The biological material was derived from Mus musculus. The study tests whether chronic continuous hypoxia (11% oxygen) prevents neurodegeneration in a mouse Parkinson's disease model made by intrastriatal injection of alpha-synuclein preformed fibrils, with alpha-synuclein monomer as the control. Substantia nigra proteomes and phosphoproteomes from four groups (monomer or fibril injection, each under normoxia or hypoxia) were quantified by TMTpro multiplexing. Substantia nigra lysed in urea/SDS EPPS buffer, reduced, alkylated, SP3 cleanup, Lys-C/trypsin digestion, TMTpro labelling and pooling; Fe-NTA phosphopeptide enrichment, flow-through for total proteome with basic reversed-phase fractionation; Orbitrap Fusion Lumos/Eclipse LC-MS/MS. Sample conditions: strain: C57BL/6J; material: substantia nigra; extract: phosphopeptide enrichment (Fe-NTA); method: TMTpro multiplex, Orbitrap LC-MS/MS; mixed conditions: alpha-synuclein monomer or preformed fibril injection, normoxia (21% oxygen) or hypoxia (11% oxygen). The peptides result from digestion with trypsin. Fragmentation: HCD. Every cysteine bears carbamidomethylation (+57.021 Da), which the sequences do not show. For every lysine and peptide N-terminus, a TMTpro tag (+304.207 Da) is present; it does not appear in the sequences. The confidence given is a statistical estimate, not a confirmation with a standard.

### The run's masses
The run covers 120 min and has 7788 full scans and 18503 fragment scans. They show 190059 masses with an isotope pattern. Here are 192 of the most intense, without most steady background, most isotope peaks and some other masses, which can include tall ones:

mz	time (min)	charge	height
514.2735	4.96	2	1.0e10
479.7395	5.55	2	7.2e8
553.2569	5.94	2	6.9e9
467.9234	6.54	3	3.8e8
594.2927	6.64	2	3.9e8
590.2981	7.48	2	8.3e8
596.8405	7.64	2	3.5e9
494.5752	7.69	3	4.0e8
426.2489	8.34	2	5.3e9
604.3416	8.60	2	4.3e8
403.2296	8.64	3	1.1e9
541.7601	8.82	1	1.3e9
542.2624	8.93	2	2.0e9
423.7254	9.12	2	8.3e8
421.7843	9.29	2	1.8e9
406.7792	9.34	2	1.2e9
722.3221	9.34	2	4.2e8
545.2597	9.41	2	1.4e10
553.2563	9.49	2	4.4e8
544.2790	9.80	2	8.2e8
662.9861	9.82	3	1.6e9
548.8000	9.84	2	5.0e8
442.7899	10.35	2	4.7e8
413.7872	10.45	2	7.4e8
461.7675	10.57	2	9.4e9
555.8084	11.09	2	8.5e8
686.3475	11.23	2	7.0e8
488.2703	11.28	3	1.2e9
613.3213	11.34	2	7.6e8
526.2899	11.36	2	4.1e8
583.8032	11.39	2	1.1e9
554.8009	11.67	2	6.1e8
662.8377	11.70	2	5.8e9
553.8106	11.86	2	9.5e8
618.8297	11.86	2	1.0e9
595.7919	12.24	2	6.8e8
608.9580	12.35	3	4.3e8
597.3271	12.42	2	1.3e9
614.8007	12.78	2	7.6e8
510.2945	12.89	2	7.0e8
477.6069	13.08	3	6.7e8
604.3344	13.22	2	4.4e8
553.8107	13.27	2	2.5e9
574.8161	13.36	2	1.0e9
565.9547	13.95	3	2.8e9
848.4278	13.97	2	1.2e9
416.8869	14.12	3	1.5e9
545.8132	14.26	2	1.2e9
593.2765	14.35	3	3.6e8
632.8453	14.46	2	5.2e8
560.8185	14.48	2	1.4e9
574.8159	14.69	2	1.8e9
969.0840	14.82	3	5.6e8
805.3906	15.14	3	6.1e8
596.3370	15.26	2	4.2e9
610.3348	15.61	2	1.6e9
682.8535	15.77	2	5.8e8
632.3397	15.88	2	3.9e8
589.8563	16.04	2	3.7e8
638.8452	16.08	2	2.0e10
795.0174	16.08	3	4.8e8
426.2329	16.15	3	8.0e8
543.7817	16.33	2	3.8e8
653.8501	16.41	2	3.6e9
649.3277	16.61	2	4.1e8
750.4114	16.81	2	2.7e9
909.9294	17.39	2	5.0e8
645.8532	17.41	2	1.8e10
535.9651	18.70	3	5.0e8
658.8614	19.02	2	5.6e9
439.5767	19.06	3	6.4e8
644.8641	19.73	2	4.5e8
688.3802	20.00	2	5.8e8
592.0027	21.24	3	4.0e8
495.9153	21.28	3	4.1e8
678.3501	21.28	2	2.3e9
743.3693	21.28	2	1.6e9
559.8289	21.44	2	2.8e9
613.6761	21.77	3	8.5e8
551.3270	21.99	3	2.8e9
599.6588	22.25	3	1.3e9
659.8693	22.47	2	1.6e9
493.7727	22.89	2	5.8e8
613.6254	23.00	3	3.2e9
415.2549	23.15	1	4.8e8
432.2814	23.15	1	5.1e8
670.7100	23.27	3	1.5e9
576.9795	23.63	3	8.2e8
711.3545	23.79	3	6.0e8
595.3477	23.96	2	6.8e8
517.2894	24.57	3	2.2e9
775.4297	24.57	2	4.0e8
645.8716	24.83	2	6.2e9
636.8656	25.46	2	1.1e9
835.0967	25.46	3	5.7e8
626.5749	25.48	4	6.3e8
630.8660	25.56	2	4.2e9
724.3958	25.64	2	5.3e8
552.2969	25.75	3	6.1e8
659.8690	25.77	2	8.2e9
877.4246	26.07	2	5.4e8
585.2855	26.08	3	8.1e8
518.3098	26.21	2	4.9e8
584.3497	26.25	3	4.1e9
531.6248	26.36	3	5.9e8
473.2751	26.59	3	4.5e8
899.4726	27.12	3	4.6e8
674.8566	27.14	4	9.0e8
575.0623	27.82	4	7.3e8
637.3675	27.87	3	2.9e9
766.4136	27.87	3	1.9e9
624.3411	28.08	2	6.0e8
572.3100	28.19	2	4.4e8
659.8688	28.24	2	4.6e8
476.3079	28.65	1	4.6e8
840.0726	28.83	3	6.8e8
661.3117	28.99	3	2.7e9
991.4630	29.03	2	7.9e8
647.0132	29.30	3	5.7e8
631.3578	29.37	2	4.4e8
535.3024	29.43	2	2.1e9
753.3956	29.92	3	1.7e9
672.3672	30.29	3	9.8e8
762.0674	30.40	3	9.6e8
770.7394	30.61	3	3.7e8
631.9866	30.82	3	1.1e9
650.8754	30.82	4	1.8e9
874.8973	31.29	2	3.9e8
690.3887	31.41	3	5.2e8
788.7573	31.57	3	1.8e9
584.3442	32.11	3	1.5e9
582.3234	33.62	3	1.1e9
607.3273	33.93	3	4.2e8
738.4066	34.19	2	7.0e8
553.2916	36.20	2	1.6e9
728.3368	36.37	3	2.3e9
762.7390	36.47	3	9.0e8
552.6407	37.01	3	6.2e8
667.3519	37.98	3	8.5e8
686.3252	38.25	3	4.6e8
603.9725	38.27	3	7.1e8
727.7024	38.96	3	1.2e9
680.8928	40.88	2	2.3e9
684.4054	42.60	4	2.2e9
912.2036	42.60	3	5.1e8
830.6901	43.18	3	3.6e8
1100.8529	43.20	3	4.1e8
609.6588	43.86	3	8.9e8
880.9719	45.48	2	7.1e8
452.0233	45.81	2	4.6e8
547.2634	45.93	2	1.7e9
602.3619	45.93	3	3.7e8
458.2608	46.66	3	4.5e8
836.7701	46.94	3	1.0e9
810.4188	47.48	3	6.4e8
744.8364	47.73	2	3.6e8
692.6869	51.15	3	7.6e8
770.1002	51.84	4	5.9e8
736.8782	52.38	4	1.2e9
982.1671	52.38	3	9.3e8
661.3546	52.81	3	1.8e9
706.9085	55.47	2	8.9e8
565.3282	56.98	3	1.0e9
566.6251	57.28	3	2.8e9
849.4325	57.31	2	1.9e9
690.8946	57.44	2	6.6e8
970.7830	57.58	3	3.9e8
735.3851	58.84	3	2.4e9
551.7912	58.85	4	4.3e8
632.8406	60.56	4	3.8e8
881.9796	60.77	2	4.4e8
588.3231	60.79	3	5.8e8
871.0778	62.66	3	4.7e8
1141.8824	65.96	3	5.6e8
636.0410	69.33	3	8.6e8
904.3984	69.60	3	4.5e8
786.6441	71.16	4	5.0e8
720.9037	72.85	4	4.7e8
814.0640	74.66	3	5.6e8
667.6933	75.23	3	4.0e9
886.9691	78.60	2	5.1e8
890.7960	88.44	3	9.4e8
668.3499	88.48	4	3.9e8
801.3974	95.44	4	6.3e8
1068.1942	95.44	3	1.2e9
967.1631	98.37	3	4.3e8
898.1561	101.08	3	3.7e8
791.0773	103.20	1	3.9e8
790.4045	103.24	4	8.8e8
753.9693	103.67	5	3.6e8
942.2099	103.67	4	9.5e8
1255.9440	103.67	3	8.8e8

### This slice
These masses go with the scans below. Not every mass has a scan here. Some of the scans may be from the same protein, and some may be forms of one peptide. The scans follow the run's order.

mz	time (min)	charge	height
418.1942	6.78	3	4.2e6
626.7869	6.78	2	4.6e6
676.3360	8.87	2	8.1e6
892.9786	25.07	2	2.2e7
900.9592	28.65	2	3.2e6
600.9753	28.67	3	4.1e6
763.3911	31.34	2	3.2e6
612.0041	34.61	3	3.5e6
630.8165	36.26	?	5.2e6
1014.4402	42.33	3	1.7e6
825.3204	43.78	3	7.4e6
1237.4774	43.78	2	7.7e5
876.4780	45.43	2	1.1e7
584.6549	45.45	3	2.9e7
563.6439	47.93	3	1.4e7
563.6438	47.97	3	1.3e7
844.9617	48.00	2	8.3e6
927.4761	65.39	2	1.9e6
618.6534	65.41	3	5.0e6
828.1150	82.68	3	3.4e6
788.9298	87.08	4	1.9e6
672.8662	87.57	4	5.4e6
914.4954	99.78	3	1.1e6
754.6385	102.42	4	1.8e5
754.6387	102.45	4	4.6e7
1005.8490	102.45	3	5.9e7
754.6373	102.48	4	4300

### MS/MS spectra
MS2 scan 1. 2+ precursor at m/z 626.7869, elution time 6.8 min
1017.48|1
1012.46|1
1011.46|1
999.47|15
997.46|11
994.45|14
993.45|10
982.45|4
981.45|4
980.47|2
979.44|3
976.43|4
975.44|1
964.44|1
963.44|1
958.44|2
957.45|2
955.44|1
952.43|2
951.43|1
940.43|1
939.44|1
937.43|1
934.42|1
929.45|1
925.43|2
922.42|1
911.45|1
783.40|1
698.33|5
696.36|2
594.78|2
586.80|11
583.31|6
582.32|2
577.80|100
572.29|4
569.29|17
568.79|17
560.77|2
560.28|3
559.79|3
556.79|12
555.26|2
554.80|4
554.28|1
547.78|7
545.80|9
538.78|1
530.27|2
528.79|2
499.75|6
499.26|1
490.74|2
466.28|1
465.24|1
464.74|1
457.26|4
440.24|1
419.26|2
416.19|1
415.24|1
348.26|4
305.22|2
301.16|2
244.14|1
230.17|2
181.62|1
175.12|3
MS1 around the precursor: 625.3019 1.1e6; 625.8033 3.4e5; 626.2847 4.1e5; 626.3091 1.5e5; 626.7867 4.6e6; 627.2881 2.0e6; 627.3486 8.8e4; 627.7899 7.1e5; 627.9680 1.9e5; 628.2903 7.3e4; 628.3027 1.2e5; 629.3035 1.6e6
Suggested sequence: YDDRGS(+79.97)R
Chance of being right: 0.99
Peak assignments: 175.12 (y(1)), 244.14 (y(2)-98), 301.16 (y(3)-98), 305.22 (whole tag), 457.26 (y(4)-98), 490.74 (b(6)-98^2+), 572.29 (y(5)-98), 577.80 (prec-98^2+), 583.31 (b(2)), 698.33 (b(3)), 911.45 (b(5)), 980.47 (b(6)-98)

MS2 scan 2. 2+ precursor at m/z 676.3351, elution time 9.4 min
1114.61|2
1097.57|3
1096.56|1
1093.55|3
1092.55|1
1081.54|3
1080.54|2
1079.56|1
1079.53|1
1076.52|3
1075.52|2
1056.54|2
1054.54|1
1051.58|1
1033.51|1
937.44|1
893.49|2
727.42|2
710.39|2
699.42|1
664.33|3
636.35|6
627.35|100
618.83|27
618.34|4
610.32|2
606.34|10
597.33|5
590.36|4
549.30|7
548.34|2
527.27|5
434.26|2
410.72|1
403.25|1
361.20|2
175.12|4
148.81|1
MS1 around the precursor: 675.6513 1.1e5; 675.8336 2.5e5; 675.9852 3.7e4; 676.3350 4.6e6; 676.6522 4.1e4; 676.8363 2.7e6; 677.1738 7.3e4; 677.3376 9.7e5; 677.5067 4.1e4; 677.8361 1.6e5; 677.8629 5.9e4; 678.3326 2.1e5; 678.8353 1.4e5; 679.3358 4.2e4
Suggested sequence: ERHPS(+79.97)WR
Chance of being right: 0.99
Peak assignments: 175.12 (y(1)), 361.20 (y(2)), 410.72 (y(6)-98^2+), 434.26 (b(1)), 527.27 (y(4)-98), 590.36 (b(2)), 627.35 (prec-98^2+), 664.33 (y(5)-98), 699.42 (a(3)), 710.39 (b(3)-17), 727.42 (b(3)), 893.49 (b(5)-98), 1079.56 (b(6)-98)

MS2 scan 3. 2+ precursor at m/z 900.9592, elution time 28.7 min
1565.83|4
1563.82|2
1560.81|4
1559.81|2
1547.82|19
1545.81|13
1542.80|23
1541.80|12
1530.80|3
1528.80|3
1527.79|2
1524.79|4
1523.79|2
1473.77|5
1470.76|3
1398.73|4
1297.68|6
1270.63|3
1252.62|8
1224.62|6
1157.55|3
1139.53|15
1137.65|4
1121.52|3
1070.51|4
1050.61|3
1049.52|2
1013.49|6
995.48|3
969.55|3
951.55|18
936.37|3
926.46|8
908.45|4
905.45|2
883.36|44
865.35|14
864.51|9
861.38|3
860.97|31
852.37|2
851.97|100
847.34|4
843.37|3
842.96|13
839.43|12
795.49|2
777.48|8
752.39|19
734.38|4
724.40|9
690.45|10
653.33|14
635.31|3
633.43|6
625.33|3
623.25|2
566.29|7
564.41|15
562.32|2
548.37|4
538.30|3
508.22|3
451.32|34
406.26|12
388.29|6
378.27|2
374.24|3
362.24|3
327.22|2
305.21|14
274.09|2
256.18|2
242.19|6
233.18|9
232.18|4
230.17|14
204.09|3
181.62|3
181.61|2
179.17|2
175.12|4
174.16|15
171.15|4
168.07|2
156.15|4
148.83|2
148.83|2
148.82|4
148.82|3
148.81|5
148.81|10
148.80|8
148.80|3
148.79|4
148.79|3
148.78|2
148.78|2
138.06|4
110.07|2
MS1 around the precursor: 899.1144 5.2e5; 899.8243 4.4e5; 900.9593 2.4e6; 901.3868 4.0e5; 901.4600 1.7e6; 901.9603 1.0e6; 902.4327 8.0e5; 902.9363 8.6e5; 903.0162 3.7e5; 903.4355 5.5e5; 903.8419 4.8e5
Suggested sequence: TCSVSSSGS(+79.97)IK
Chance of being right: 0.99
Peak assignments: 305.21 (whole tag), 378.27 (a(1)), 406.26 (b(1)), 451.32 (y(1)), 538.30 (a(2)), 564.41 (y(2)), 566.29 (b(2)), 625.33 (a(3)), 633.43 (y(3)-98), 635.31 (b(3)-18), 653.33 (b(3)), 690.45 (y(4)-98), 724.40 (a(4)), 734.38 (b(4)-18), 752.39 (b(4)), 777.48 (y(5)-98), 839.43 (b(5)), 851.97 (prec-98^2+), 864.51 (y(6)-98), 908.45 (b(6)-18), 926.46 (b(6)), 951.55 (y(7)-98), 995.48 (b(7)-18), 1013.49 (b(7)), 1049.52 (y(7)), 1050.61 (y(8)-98), 1070.51 (b(8)), 1137.65 (y(9)-98), 1139.53 (b(9)-98), 1252.62 (b(10)-98), 1297.68 (y(10)-98)

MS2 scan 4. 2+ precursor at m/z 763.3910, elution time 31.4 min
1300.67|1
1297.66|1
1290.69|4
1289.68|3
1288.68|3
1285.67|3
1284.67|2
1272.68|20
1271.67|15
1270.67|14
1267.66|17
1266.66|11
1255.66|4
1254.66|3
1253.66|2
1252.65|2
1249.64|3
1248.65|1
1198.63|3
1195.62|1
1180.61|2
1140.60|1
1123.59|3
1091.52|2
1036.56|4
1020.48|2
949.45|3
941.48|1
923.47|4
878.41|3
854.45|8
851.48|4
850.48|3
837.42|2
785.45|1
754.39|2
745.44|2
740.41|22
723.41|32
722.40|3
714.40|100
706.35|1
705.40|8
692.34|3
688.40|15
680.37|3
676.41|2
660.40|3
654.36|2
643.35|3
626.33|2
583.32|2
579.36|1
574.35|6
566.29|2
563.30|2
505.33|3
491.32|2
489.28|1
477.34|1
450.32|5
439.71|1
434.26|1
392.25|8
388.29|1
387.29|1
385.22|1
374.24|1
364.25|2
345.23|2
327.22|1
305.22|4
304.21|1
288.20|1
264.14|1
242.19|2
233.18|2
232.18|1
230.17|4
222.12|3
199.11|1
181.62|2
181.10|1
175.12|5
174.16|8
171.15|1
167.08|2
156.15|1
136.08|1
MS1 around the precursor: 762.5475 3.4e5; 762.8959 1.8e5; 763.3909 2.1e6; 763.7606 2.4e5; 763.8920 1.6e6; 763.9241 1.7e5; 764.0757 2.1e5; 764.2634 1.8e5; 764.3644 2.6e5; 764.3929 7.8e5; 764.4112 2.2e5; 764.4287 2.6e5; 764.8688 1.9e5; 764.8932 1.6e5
Suggested sequence: SIS(+79.97)NPPGSNLR
Chance of being right: 0.99
Peak assignments: 175.12 (y(1)), 288.20 (y(2)), 305.22 (whole tag), 364.25 (a(1)), 385.22 (y(3)-17), 392.25 (b(1)), 477.34 (a(2)), 489.28 (y(4)), 505.33 (b(2)), 566.29 (internal PPGSNL), 574.35 (b(3)-98), 626.33 (y(6)-17), 643.35 (y(6)), 688.40 (b(4)-98), 714.40 (prec-98^2+), 722.40 (y(7)-18), 740.41 (y(7)), 754.39 (prec-18^2+), 785.45 (b(5)-98), 837.42 (y(8)-17), 854.45 (y(8)), 923.47 (y(9)-98), 1020.48 (b(7)-17), 1036.56 (y(10)-98), 1140.60 (b(9)-98)

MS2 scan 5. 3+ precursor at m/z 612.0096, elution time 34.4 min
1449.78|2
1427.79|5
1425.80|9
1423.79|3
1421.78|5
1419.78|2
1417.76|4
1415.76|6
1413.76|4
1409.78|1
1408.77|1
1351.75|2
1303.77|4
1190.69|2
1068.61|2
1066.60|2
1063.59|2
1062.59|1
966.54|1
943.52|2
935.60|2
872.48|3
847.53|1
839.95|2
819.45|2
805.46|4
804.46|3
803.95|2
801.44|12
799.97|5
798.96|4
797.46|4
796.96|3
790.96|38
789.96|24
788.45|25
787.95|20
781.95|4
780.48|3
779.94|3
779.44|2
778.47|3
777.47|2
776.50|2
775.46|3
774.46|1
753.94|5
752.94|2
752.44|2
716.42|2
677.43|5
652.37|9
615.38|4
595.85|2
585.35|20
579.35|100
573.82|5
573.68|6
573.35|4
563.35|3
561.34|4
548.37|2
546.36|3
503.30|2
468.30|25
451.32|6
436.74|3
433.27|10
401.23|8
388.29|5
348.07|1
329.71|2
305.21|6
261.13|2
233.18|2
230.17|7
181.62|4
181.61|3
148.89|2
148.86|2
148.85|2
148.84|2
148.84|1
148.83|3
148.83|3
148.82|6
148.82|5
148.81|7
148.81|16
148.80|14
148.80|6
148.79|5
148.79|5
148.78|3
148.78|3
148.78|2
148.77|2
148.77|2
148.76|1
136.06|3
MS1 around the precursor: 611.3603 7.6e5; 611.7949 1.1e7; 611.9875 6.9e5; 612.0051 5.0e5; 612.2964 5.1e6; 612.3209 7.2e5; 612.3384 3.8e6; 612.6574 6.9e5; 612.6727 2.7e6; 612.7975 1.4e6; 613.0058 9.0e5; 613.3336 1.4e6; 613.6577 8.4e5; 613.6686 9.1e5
Suggested sequence: QLS(+79.97)ADAAVSRK
Chance of being right: 0.99
Peak assignments: 305.21 (whole tag), 433.27 (b(1)), 451.32 (y(1)), 468.30 (y(6)^2+), 546.36 (b(2)), 561.34 (y(8)^2+), 579.35 (prec-98^3+), 595.85 (y(9)-98^2+), 615.38 (b(3)-98), 677.43 (y(3)-17), 776.50 (y(4)-17), 801.44 (b(5)-98), 847.53 (y(5)-17), 872.48 (b(6)-98), 935.60 (y(6)), 943.52 (b(7)-98), 1190.69 (y(9)-98), 1303.77 (y(10)-98)

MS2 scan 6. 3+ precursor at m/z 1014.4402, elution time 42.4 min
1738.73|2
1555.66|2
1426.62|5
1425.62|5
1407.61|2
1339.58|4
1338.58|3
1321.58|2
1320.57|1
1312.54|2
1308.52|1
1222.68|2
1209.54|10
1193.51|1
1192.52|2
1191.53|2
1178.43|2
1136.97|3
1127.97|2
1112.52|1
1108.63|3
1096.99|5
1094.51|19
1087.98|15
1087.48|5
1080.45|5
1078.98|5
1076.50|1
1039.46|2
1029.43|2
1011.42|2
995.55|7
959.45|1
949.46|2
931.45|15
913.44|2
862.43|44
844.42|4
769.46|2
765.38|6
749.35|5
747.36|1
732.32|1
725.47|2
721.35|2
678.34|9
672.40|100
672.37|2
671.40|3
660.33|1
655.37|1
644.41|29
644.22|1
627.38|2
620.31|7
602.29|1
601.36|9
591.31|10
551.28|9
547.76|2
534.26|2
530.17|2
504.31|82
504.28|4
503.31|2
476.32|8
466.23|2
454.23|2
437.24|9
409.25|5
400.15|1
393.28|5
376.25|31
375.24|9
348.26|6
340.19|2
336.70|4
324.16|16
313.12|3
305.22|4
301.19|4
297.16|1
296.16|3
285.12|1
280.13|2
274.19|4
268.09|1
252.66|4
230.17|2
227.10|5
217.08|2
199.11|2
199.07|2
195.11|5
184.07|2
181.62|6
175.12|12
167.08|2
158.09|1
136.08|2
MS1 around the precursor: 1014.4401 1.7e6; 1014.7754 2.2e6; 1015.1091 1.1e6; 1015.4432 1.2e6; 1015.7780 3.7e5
Suggested sequence: AQPAPPELNS(+79.97)ESEDYS(+79.97)PSSSETVR
Chance of being right: 0.95
Peak assignments: 136.08 (imm. Y), 158.09 (y(1)-17), 175.12 (y(1)), 195.11 (internal PP), 199.07 (internal ES-18), 199.11 (internal PE-28), 217.08 (internal ES), 227.10 (internal PE), 274.19 (y(2)), 296.16 (y(5)^2+), 297.16 (internal QPA), 305.22 (whole tag), 324.16 (internal PPE), 340.19 (internal PEL), 348.26 (a(1)), 375.24 (y(3)), 376.25 (b(1)), 437.24 (internal PPEL), 454.23 (internal PELN), 466.23 (y(9)-98^2+), 476.32 (a(2)), 504.28 (y(4)), 504.31 (b(2)), 547.76 (y(10)-98^2+), 551.28 (internal PPELN), 591.31 (y(5)), 601.36 (b(3)), 644.41 (a(4)), 655.37 (b(4)-17), 660.33 (y(6)-18), 672.40 (b(4)), 678.34 (y(6)), 747.36 (y(7)-18), 765.38 (y(7)), 769.46 (b(5)), 844.42 (y(8)-18), 862.43 (y(8)), 931.45 (y(9)-98), 995.55 (b(7)), 1011.42 (y(9)-18), 1029.43 (y(9)), 1094.51 (y(10)-98), 1108.63 (b(8)), 1209.54 (y(11)-98), 1222.68 (b(9)), 1338.58 (y(12)-98), 1339.58 (y(12)-98 iso1), 1425.62 (y(13)-98), 1426.62 (y(13)-98 iso1)

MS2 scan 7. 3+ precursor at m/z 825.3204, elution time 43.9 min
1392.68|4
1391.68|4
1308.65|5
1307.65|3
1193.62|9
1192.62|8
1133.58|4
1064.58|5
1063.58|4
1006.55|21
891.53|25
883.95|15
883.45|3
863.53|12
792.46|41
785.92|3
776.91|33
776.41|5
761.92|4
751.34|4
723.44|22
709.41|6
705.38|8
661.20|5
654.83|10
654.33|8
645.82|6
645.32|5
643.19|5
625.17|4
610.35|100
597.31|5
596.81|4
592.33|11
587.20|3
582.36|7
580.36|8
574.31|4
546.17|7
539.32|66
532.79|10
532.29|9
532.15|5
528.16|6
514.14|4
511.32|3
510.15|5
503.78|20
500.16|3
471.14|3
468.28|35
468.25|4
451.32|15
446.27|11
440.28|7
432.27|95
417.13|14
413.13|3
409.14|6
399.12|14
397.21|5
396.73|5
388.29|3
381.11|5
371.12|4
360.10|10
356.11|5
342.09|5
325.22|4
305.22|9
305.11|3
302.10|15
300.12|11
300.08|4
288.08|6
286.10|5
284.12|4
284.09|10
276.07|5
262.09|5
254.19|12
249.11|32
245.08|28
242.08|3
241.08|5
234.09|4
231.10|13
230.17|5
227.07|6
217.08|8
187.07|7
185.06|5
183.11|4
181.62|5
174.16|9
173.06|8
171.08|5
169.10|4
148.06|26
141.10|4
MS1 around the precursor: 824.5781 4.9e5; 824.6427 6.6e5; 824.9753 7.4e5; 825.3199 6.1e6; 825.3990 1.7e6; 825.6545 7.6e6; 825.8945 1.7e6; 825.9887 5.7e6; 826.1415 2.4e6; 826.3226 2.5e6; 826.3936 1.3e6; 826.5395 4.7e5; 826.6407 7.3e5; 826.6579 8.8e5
Suggested sequence: YAALS(+79.97)VDGEDEDEGDDCTE
Chance of being right: 0.99
Peak assignments: 148.06 (y(1)), 231.10 (y(2)-18), 249.11 (y(2)), 284.09 (internal DGE-18), 288.08 (internal GDD), 302.10 (internal DGE), 305.22 (whole tag), 342.09 (internal DED-18), 360.10 (internal DED), 409.14 (y(3)), 417.13 (internal DGED), 440.28 (a(1)), 468.28 (b(1)), 511.32 (a(2)), 539.32 (b(2)), 582.36 (a(3)), 610.35 (b(3)), 723.44 (b(4)), 792.46 (b(5)-98), 891.53 (b(6)-98), 1006.55 (b(7)-98), 1063.58 (b(8)-98), 1064.58 (b(8)-98 iso1), 1192.62 (b(9)-98), 1193.62 (b(9)-98 iso1), 1307.65 (b(10)-98), 1308.65 (b(10)-98 iso1)

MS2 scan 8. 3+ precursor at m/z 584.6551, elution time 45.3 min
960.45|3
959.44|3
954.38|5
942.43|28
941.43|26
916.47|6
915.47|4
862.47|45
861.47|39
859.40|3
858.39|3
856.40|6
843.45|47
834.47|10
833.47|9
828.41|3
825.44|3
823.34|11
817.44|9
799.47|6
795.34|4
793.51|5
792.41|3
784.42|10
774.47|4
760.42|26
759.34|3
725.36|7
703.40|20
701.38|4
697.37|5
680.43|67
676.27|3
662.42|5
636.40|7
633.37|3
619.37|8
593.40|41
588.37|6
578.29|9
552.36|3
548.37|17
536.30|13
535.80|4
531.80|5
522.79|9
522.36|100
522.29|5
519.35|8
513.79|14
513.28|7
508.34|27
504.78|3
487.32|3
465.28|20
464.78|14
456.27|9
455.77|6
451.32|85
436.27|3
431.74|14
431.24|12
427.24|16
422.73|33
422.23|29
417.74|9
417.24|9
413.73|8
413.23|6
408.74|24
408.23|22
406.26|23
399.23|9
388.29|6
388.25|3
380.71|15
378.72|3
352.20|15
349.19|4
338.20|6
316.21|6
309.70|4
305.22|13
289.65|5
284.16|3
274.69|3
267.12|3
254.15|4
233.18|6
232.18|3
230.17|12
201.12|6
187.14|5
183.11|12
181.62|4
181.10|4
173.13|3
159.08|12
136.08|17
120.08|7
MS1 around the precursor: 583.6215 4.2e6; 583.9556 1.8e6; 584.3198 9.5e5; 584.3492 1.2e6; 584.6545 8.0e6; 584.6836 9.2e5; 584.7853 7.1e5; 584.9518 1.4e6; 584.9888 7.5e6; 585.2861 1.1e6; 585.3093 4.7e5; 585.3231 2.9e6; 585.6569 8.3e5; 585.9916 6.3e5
Suggested sequence: TIS(+79.97)DGTISAAK
Chance of being right: 0.99
Peak assignments: 305.22 (whole tag), 388.25 (y(5)-18^2+), 406.26 (b(1)), 451.32 (y(1)), 519.35 (b(2)), 522.36 (y(2)), 588.37 (b(3)-98), 593.40 (y(3)), 662.42 (y(4)-18), 680.43 (y(4)), 703.40 (b(4)-98), 760.42 (b(5)-98), 793.51 (y(5)), 858.39 (b(5)), 859.40 (b(5) iso1), 861.47 (b(6)-98), 941.43 (b(6)-18), 942.43 (b(6)-18 iso1), 959.44 (b(6)), 960.45 (b(6) iso1)

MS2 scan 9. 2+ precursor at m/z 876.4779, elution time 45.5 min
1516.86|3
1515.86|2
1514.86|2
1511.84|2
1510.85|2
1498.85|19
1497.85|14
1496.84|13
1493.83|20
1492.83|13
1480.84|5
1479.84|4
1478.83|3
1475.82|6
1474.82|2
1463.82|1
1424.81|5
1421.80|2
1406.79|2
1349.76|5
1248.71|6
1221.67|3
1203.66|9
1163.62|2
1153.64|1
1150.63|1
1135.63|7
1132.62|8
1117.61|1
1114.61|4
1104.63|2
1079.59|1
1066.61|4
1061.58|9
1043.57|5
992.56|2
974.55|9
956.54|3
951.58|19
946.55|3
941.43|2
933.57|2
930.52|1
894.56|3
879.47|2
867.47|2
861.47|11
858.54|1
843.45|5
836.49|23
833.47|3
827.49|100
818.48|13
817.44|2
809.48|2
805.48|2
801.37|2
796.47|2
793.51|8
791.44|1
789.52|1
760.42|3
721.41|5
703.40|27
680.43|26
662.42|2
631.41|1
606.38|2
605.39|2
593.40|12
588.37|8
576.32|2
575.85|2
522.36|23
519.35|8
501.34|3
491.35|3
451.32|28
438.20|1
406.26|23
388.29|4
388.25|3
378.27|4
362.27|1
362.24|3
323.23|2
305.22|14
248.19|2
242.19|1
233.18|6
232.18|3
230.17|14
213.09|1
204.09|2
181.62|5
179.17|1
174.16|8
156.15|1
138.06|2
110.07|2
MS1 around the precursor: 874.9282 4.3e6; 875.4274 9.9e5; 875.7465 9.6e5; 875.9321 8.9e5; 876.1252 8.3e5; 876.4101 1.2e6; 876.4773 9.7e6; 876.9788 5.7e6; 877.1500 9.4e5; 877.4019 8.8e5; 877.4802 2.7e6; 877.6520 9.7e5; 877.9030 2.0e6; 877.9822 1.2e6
The same neutral mass as scan 8, in a different charge state and at about the same time. The peaks in common include that scan's b(1), b(2), y(1), y(2), y(3), y(4) and y(5).
Suggested sequence: TIS(+79.97)DGTISAAK
Chance of being right: 0.99
Peak assignments: 305.22 (whole tag), 378.27 (a(1)), 388.25 (y(5)-18^2+), 406.26 (b(1)), 451.32 (y(1)), 491.35 (a(2)), 501.34 (b(2)-18), 519.35 (b(2)), 522.36 (y(2)), 588.37 (b(3)-98), 593.40 (y(3)), 662.42 (y(4)-18), 680.43 (y(4)), 703.40 (b(4)-98), 760.42 (b(5)-98), 793.51 (y(5)), 801.37 (b(4)), 827.49 (prec-98^2+), 861.47 (b(6)-98), 867.47 (prec-18^2+), 894.56 (y(6)), 933.57 (y(7)-18), 941.43 (b(6)-18), 951.58 (y(7)), 974.55 (b(7)-98), 1061.58 (b(8)-98), 1066.61 (y(8)), 1132.62 (b(9)-98), 1135.63 (y(9)-98), 1203.66 (b(10)-98), 1248.71 (y(10)-98)

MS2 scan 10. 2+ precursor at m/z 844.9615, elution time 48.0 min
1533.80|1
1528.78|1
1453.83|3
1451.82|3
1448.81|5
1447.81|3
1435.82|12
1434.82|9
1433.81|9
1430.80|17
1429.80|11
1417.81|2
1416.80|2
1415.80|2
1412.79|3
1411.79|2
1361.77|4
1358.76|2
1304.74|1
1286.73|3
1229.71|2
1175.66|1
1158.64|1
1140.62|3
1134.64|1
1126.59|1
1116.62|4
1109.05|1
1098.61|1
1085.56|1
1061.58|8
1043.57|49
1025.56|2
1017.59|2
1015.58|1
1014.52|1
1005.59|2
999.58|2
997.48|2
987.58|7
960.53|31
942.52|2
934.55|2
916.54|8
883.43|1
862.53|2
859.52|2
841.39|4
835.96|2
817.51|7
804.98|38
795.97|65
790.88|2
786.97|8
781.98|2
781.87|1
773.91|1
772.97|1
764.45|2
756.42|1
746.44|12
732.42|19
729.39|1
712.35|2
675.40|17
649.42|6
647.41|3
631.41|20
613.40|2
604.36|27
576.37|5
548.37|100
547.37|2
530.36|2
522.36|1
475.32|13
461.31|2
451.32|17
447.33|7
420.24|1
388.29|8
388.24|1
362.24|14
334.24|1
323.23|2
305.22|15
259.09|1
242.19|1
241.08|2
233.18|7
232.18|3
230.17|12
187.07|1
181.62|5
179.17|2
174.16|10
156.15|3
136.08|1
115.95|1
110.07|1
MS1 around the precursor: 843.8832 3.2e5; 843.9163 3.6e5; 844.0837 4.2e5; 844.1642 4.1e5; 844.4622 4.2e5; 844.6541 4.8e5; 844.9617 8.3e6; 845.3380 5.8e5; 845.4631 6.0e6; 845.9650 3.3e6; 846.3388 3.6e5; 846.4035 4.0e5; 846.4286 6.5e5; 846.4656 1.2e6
Suggested sequence: GLEAGLDT(+79.97)PK
Chance of being right: 0.99
Peak assignments: 305.22 (whole tag), 334.24 (a(1)), 362.24 (b(1)), 447.33 (a(2)), 451.32 (y(1)), 475.32 (b(2)), 530.36 (y(2)-18), 548.37 (y(2)), 576.37 (a(3)), 604.36 (b(3)), 631.41 (y(3)-98), 647.41 (a(4)), 675.40 (b(4)), 729.39 (y(3)), 732.42 (b(5)), 746.44 (y(4)-98), 795.97 (prec-98^2+), 835.96 (prec-18^2+), 859.52 (y(5)-98), 916.54 (y(6)-98), 942.52 (b(7)-18), 960.53 (b(7)), 987.58 (y(7)-98), 1014.52 (y(6)), 1043.57 (b(8)-98), 1085.56 (y(7)), 1116.62 (y(8)-98), 1140.62 (b(9)-98), 1229.71 (y(9)-98)

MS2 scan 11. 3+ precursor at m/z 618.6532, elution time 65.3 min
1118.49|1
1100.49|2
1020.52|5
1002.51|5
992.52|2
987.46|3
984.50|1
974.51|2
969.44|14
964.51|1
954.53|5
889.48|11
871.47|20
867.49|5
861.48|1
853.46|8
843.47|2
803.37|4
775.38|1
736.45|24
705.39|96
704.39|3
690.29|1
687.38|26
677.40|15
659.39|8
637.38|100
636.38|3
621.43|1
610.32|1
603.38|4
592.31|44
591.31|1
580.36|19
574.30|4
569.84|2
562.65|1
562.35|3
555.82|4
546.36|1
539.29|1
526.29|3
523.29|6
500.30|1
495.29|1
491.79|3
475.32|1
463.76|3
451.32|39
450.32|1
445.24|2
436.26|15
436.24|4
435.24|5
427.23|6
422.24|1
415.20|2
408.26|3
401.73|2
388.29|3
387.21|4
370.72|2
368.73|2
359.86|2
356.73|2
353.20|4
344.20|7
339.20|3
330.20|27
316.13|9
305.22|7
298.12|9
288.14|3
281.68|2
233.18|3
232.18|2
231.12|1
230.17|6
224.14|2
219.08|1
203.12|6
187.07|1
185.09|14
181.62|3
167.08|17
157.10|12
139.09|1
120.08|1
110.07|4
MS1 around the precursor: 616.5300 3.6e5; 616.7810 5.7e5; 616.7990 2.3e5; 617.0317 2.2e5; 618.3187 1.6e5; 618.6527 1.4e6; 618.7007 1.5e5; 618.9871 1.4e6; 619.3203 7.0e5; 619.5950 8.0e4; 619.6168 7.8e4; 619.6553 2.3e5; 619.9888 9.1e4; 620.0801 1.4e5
Suggested sequence: MSS(+79.97)IPSMVGEK
Chance of being right: 0.98
Peak assignments: 157.10 (internal VG), 167.08 (internal PS-18), 185.09 (internal PS), 187.07 (internal GE), 203.12 (internal MV-28), 219.08 (internal SM), 231.12 (internal MV), 281.68 (y(2)-18^2+), 288.14 (internal MVG), 298.12 (internal PSM-18), 305.22 (whole tag), 316.13 (internal PSM), 368.73 (y(4)^2+), 408.26 (a(1)), 415.20 (internal PSMV), 436.26 (b(1)), 451.32 (y(1)), 495.29 (a(2)), 523.29 (b(2)), 526.29 (y(7)^2+), 562.35 (y(2)-18), 580.36 (y(2)), 592.31 (b(3)-98), 637.38 (y(3)), 690.29 (b(3)), 705.39 (b(4)-98), 736.45 (y(4)), 775.38 (a(4)), 803.37 (b(4)), 867.49 (y(5)), 889.48 (b(6)-98), 954.53 (y(6)), 969.44 (b(6)-18), 987.46 (b(6)), 1020.52 (b(7)-98), 1100.49 (b(7)-18), 1118.49 (b(7))

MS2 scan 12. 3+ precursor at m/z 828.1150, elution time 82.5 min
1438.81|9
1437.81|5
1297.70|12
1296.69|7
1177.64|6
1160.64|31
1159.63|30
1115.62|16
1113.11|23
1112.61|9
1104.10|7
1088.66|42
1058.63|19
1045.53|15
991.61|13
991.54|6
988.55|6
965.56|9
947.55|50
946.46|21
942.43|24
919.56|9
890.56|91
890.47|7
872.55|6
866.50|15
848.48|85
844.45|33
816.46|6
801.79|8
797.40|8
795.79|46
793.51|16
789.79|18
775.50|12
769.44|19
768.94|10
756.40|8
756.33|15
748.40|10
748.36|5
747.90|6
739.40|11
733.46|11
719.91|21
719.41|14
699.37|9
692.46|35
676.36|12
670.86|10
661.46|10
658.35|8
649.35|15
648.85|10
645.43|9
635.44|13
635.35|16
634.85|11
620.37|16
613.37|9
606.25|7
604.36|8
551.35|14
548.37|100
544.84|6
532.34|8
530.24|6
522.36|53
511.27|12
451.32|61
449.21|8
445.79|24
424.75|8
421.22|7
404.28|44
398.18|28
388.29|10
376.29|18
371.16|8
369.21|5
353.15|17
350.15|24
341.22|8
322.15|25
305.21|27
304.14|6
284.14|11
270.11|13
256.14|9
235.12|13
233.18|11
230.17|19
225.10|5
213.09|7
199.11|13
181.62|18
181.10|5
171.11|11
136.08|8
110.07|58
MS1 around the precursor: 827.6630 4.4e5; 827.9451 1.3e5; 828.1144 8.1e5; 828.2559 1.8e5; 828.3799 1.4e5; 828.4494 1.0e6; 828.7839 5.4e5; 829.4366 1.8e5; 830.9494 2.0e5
Suggested sequence: VFS(+79.97)LDVPDHPTPTGLAK
Chance of being right: 0.99
Peak assignments: 110.07 (imm. H), 171.11 (internal GL), 181.10 (internal PT-18), 199.11 (internal PT), 213.09 (internal PD), 235.12 (internal HP), 305.21 (whole tag), 350.15 (internal PDH), 369.21 (internal PTGL), 376.29 (a(1)), 404.28 (b(1)), 445.79 (y(6)^2+), 449.21 (internal VPDH), 451.32 (y(1)), 522.36 (y(2)), 544.84 (y(8)^2+), 551.35 (b(2)), 604.36 (y(9)-18^2+), 613.37 (y(9)^2+), 620.37 (b(3)-98), 635.44 (y(3)), 648.85 (b(9)-98^2+), 649.35 (b(9)-98^2+ iso1), 692.46 (y(4)), 719.41 (y(11)^2+), 719.91 (y(11)^2+ iso1), 733.46 (b(4)-98), 747.90 (b(11)-98^2+), 768.94 (y(12)^2+), 775.50 (y(5)-18), 793.51 (y(5)), 848.48 (b(5)-98), 872.55 (y(6)-18), 890.56 (y(6)), 946.46 (b(5)), 947.55 (b(6)-98), 991.61 (y(7)), 1045.53 (b(6)), 1088.66 (y(8)), 1159.63 (b(8)-98), 1160.64 (b(8)-98 iso1), 1296.69 (b(9)-98), 1437.81 (y(11)), 1438.81 (y(11) iso1)

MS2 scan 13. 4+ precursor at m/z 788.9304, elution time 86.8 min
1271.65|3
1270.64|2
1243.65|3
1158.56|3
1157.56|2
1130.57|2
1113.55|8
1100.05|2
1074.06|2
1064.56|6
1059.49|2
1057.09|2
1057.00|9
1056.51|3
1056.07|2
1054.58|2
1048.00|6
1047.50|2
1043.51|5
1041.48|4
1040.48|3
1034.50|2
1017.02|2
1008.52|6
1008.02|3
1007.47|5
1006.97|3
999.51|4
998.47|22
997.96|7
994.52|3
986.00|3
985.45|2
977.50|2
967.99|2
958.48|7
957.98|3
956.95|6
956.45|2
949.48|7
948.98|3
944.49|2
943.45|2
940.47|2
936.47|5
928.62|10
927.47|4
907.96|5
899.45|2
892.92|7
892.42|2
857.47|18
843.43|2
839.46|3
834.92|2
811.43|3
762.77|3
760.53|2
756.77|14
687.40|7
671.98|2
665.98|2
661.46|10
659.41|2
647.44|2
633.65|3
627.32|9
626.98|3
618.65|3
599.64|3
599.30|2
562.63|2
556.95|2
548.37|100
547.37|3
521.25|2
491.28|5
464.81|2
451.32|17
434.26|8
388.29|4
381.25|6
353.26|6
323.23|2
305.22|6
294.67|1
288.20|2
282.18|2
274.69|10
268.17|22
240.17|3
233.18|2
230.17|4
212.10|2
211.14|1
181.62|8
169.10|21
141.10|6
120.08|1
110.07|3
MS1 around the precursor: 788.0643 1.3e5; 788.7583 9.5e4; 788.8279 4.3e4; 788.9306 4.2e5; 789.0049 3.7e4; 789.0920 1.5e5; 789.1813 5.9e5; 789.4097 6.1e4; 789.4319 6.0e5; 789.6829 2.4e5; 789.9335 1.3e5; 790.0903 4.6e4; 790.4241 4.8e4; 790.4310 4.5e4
Suggested sequence: EGPVTS(+79.97)PPFRDSEQTVIPAVIPK
Chance of being right: 0.85
Next best: EGPVT(+79.97)SPPFRDSEQTVIPAVIPK [0.10]; EGPVTSPPFRDS(+79.97)EQTVIPAVIPK [0.05]
Peak assignments for the leading candidate: 120.08 (imm. F), 141.10 (internal PA-28), 169.10 (internal PA), 211.14 (internal IP), 268.17 (internal PAV), 274.69 (y(2)^2+), 282.18 (internal IPA), 305.22 (whole tag), 381.25 (internal VIPA), 434.26 (b(1)), 451.32 (y(1)), 464.81 (y(6)^2+), 491.28 (b(2)), 548.37 (y(2)), 659.41 (a(4)), 661.46 (y(3)), 687.40 (b(4)), 760.53 (y(4)), 843.43 (b(13)-98^2+), 857.47 (b(6)-98), 892.42 (b(13)^2+), 928.62 (y(6)), 956.45 (b(14)^2+), 957.98 (b(15)-98^2+), 997.96 (b(15)-18^2+), 998.47 (b(15)-17^2+), 1006.97 (b(15)^2+), 1007.47 (b(15)^2+ iso1), 1034.50 (b(7)-18), 1047.50 (b(16)-18^2+), 1048.00 (b(16)-17^2+), 1056.51 (b(16)^2+)

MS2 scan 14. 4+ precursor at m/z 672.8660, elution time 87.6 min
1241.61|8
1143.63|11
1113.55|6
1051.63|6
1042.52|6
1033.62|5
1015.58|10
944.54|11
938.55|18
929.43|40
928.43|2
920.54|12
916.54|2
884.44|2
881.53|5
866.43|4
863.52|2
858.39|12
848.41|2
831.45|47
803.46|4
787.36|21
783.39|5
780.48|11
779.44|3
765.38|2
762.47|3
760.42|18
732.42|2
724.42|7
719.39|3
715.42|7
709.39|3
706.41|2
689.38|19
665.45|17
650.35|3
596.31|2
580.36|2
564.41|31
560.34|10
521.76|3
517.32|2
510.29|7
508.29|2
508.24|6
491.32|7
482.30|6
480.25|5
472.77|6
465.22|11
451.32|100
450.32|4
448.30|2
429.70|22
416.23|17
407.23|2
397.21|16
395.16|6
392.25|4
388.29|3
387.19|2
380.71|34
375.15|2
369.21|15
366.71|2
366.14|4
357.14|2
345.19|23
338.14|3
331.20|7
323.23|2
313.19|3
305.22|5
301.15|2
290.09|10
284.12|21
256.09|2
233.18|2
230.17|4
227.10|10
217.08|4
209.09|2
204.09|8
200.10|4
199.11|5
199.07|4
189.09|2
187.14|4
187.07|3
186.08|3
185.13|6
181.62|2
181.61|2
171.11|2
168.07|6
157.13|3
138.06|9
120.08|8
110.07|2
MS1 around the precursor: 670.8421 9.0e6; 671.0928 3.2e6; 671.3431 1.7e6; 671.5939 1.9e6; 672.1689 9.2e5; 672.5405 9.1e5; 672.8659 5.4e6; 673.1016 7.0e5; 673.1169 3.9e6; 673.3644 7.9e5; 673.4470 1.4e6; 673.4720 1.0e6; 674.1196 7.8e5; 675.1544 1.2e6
Suggested sequence: SVS(+79.97)EAALAQPEGLLGTDTLK
Chance of being right: 0.99
Peak assignments: 157.13 (internal AL-28), 171.11 (internal GL), 185.13 (internal AL), 187.07 (internal EG), 189.09 (internal TD-28), 199.07 (internal TD-18), 199.11 (internal PE-28), 200.10 (internal AQ), 209.09 (internal PE-18), 217.08 (internal TD), 227.10 (internal PE), 284.12 (internal PEG), 305.22 (whole tag), 313.19 (internal LAQ), 375.15 (internal GTDT), 387.19 (internal LGTD), 392.25 (b(1)), 397.21 (internal PEGL), 451.32 (y(1)), 491.32 (b(2)), 510.29 (internal PEGLL), 517.32 (y(7)-18^2+), 560.34 (b(3)-98), 564.41 (y(2)), 665.45 (y(3)), 689.38 (b(4)-98), 715.42 (y(11)-18^2+), 724.42 (y(11)^2+), 760.42 (b(5)-98), 762.47 (y(4)-18), 779.44 (y(12)-18^2+), 780.48 (y(4)), 787.36 (b(4)), 831.45 (b(6)-98), 858.39 (b(5)), 863.52 (y(5)-18), 881.53 (y(5)), 920.54 (y(6)-18), 929.43 (b(6)), 938.55 (y(6)), 944.54 (b(7)-98), 1015.58 (b(8)-98), 1033.62 (y(7)-18), 1042.52 (b(7)), 1051.63 (y(7)), 1113.55 (b(8)), 1143.63 (b(9)-98), 1241.61 (b(9))

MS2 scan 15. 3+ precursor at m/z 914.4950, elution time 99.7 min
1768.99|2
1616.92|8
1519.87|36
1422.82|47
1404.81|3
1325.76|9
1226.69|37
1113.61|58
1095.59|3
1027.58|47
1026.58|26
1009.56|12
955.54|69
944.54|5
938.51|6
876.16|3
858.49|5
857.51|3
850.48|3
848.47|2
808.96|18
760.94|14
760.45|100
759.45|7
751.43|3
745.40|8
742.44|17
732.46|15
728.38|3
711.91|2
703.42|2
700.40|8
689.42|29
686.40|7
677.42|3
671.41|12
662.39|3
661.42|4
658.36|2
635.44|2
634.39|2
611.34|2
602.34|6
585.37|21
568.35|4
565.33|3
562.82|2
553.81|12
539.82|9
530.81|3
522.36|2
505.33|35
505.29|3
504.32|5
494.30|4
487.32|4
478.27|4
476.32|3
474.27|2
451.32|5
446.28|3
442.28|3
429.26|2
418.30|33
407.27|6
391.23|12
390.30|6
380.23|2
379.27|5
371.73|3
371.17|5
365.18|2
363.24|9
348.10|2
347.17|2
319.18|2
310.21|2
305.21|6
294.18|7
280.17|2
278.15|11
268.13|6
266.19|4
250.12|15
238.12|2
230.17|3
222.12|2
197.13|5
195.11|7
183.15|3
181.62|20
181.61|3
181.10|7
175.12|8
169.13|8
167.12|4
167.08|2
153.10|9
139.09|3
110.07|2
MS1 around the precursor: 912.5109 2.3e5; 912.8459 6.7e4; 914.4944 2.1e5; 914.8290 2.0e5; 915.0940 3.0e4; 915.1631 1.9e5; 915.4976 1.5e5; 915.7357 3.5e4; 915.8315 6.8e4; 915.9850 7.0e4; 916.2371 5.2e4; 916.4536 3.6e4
Suggested sequence: ISPSAPST(+79.97)PPPVLSAPLCPSLLR
Chance of being right: 0.98
Peak assignments: 167.12 (internal PP-28), 169.13 (internal PV-28), 175.12 (y(1)), 195.11 (internal PP), 197.13 (internal PV), 294.18 (internal PPV), 305.21 (whole tag), 310.21 (internal PVL), 371.17 (internal PLC), 390.30 (a(1)), 391.23 (internal PPPV), 407.27 (internal PPVL), 418.30 (b(1)), 478.27 (y(8)^2+), 487.32 (b(2)-18), 494.30 (internal PPVLS), 504.32 (internal PPPVL), 505.33 (b(2)), 565.33 (internal PPVLSA), 568.35 (y(5)-17), 585.37 (y(5)), 661.42 (a(4)), 671.41 (b(4)-18), 689.42 (b(4)), 711.91 (y(13)^2+), 728.38 (y(6)-17), 732.46 (a(5)), 742.44 (b(5)-18), 745.40 (y(6)), 751.43 (y(14)-18^2+), 760.45 (b(5)), 808.96 (y(15)^2+), 850.48 (y(16)-98^2+), 857.51 (b(6)), 858.49 (y(7)), 938.51 (y(8)-17), 944.54 (b(7)), 955.54 (y(8)), 1026.58 (y(9)), 1027.58 (b(8)-98), 1095.59 (y(10)-18), 1113.61 (y(10)), 1226.69 (y(11)), 1325.76 (y(12)), 1404.81 (y(13)-18), 1422.82 (y(13)), 1519.87 (y(14)), 1616.92 (y(15))

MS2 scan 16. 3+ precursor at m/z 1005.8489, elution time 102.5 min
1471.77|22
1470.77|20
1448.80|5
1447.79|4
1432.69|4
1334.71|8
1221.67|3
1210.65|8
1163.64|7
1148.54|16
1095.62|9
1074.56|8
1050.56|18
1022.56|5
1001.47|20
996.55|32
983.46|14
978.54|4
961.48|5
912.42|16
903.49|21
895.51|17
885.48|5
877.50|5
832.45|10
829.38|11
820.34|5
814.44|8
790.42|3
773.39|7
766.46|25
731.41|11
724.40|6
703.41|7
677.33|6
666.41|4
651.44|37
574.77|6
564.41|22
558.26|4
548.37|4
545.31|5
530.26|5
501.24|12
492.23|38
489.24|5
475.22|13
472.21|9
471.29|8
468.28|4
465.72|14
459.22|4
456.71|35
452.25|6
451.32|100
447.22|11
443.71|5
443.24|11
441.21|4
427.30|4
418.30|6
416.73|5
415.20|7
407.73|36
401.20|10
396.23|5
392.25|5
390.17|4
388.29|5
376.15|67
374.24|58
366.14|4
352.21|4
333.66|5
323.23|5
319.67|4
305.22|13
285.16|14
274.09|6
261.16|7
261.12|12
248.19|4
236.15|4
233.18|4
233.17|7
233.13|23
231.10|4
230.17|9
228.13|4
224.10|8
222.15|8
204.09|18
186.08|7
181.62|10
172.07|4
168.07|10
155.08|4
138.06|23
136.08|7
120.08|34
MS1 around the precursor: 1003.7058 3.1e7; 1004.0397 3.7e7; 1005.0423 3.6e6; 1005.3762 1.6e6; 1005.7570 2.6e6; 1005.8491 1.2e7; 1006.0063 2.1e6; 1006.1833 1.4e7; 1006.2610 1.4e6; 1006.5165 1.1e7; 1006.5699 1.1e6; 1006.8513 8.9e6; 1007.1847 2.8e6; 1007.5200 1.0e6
Suggested sequence: S(+79.97)PPYTAFLGNLPYDVTEDSIK
Chance of being right: 0.99
Peak assignments: 120.08 (imm. F), 136.08 (imm. Y), 172.07 (internal GN), 228.13 (internal NL), 231.10 (internal TE), 233.13 (internal PY-28), 233.17 (internal FL-28), 261.12 (internal PY), 261.16 (internal FL), 285.16 (internal LGN), 305.22 (whole tag), 376.15 (internal PYD), 451.32 (y(1)), 459.22 (internal PPYT), 471.29 (b(2)-98), 472.21 (b(1)), 475.22 (internal PYDV), 489.24 (internal LPYD), 530.26 (internal PPYTA), 564.41 (y(2)), 651.44 (y(3)), 677.33 (internal PPYTAF), 731.41 (b(4)-98), 766.46 (y(4)), 829.38 (b(4)), 832.45 (b(5)-98), 877.50 (y(5)-18), 895.51 (y(5)), 903.49 (b(6)-98), 912.42 (b(5)-18), 978.54 (y(6)-18), 983.46 (b(6)-18), 996.55 (y(6)), 1001.47 (b(6)), 1050.56 (b(7)-98), 1095.62 (y(7)), 1148.54 (b(7)), 1163.64 (b(8)-98), 1210.65 (y(8)), 1334.71 (b(10)-98), 1432.69 (b(10)), 1447.79 (b(11)-98), 1448.80 (b(11)-98 iso1), 1470.77 (y(10)), 1471.77 (y(10) iso1)

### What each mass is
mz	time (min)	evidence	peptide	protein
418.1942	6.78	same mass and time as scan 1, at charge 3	YDDRGS(+79.97)R	Eif4b
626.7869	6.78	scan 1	YDDRGS(+79.97)R	Eif4b
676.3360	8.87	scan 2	ERHPS(+79.97)WR	Eif4b
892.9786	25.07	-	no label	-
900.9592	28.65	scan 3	TCSVSSSGS(+79.97)IK	Elfn2
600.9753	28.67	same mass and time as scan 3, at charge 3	TCSVSSSGS(+79.97)IK	Elfn2
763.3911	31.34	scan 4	SIS(+79.97)NPPGSNLR	Wnk1 (or a close relative)
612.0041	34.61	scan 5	QLS(+79.97)ADAAVSRK	Elfn2
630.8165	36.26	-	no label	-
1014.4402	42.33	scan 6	AQPAPPELNS(+79.97)ESEDYS(+79.97)PSSSETVR	Dclk1
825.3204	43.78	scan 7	YAALS(+79.97)VDGEDEDEGDDCTE	Eif4b
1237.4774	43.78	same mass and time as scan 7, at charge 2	YAALS(+79.97)VDGEDEDEGDDCTE	Eif4b
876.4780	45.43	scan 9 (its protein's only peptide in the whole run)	TIS(+79.97)DGTISAAK	Fnbp1l (rests on one peptide)
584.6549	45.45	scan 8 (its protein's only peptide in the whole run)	TIS(+79.97)DGTISAAK	Fnbp1l (rests on one peptide)
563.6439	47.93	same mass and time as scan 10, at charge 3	GLEAGLDT(+79.97)PK	Elfn2
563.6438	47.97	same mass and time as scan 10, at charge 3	GLEAGLDT(+79.97)PK	Elfn2
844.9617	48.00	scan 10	GLEAGLDT(+79.97)PK	Elfn2
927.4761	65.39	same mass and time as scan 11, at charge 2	MSS(+79.97)IPSMVGEK	Elfn2
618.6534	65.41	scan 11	MSS(+79.97)IPSMVGEK	Elfn2
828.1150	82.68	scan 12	VFS(+79.97)LDVPDHPTPTGLAK	Elfn2
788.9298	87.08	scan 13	EGPVTS(+79.97)PPFRDSEQTVIPAVIPK (site uncertain)	Wnk1 (or a close relative)
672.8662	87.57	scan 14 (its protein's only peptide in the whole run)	SVS(+79.97)EAALAQPEGLLGTDTLK	Lipe (rests on one peptide)
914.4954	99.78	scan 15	ISPSAPST(+79.97)PPPVLSAPLCPSLLR	Wnk1
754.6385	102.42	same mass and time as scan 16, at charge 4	S(+79.97)PPYTAFLGNLPYDVTEDSIK	Eif4b
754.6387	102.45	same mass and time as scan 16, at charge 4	S(+79.97)PPYTAFLGNLPYDVTEDSIK	Eif4b
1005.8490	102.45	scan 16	S(+79.97)PPYTAFLGNLPYDVTEDSIK	Eif4b
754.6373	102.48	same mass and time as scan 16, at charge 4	S(+79.97)PPYTAFLGNLPYDVTEDSIK	Eif4b

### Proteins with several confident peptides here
- Scans 1, 2, 7 and 16: 4 peptides of Eukaryotic translation initiation factor 4B (Eif4b, Q8BGD9). These scans cover residues 93-113, 258-264, 402-408 and 593-611 of its 611 residues.
- Scans 3, 5, 10, 11 and 12: 5 peptides of Protein phosphatase 1 regulatory subunit 29 (Elfn2, Q68FM6). These scans cover residues 470-480, 486-495, 620-641 and 645-661 of its 823 residues.
- Scans 4, 13 and 15: 3 peptides of Isoform 2 of Serine/threonine-protein kinase WNK1 (Wnk1, P83741-2). These scans cover residues 737-759, 2217-2239 and 2614-2624 of its 2626 residues. 2 of the peptides could also come from a close relative.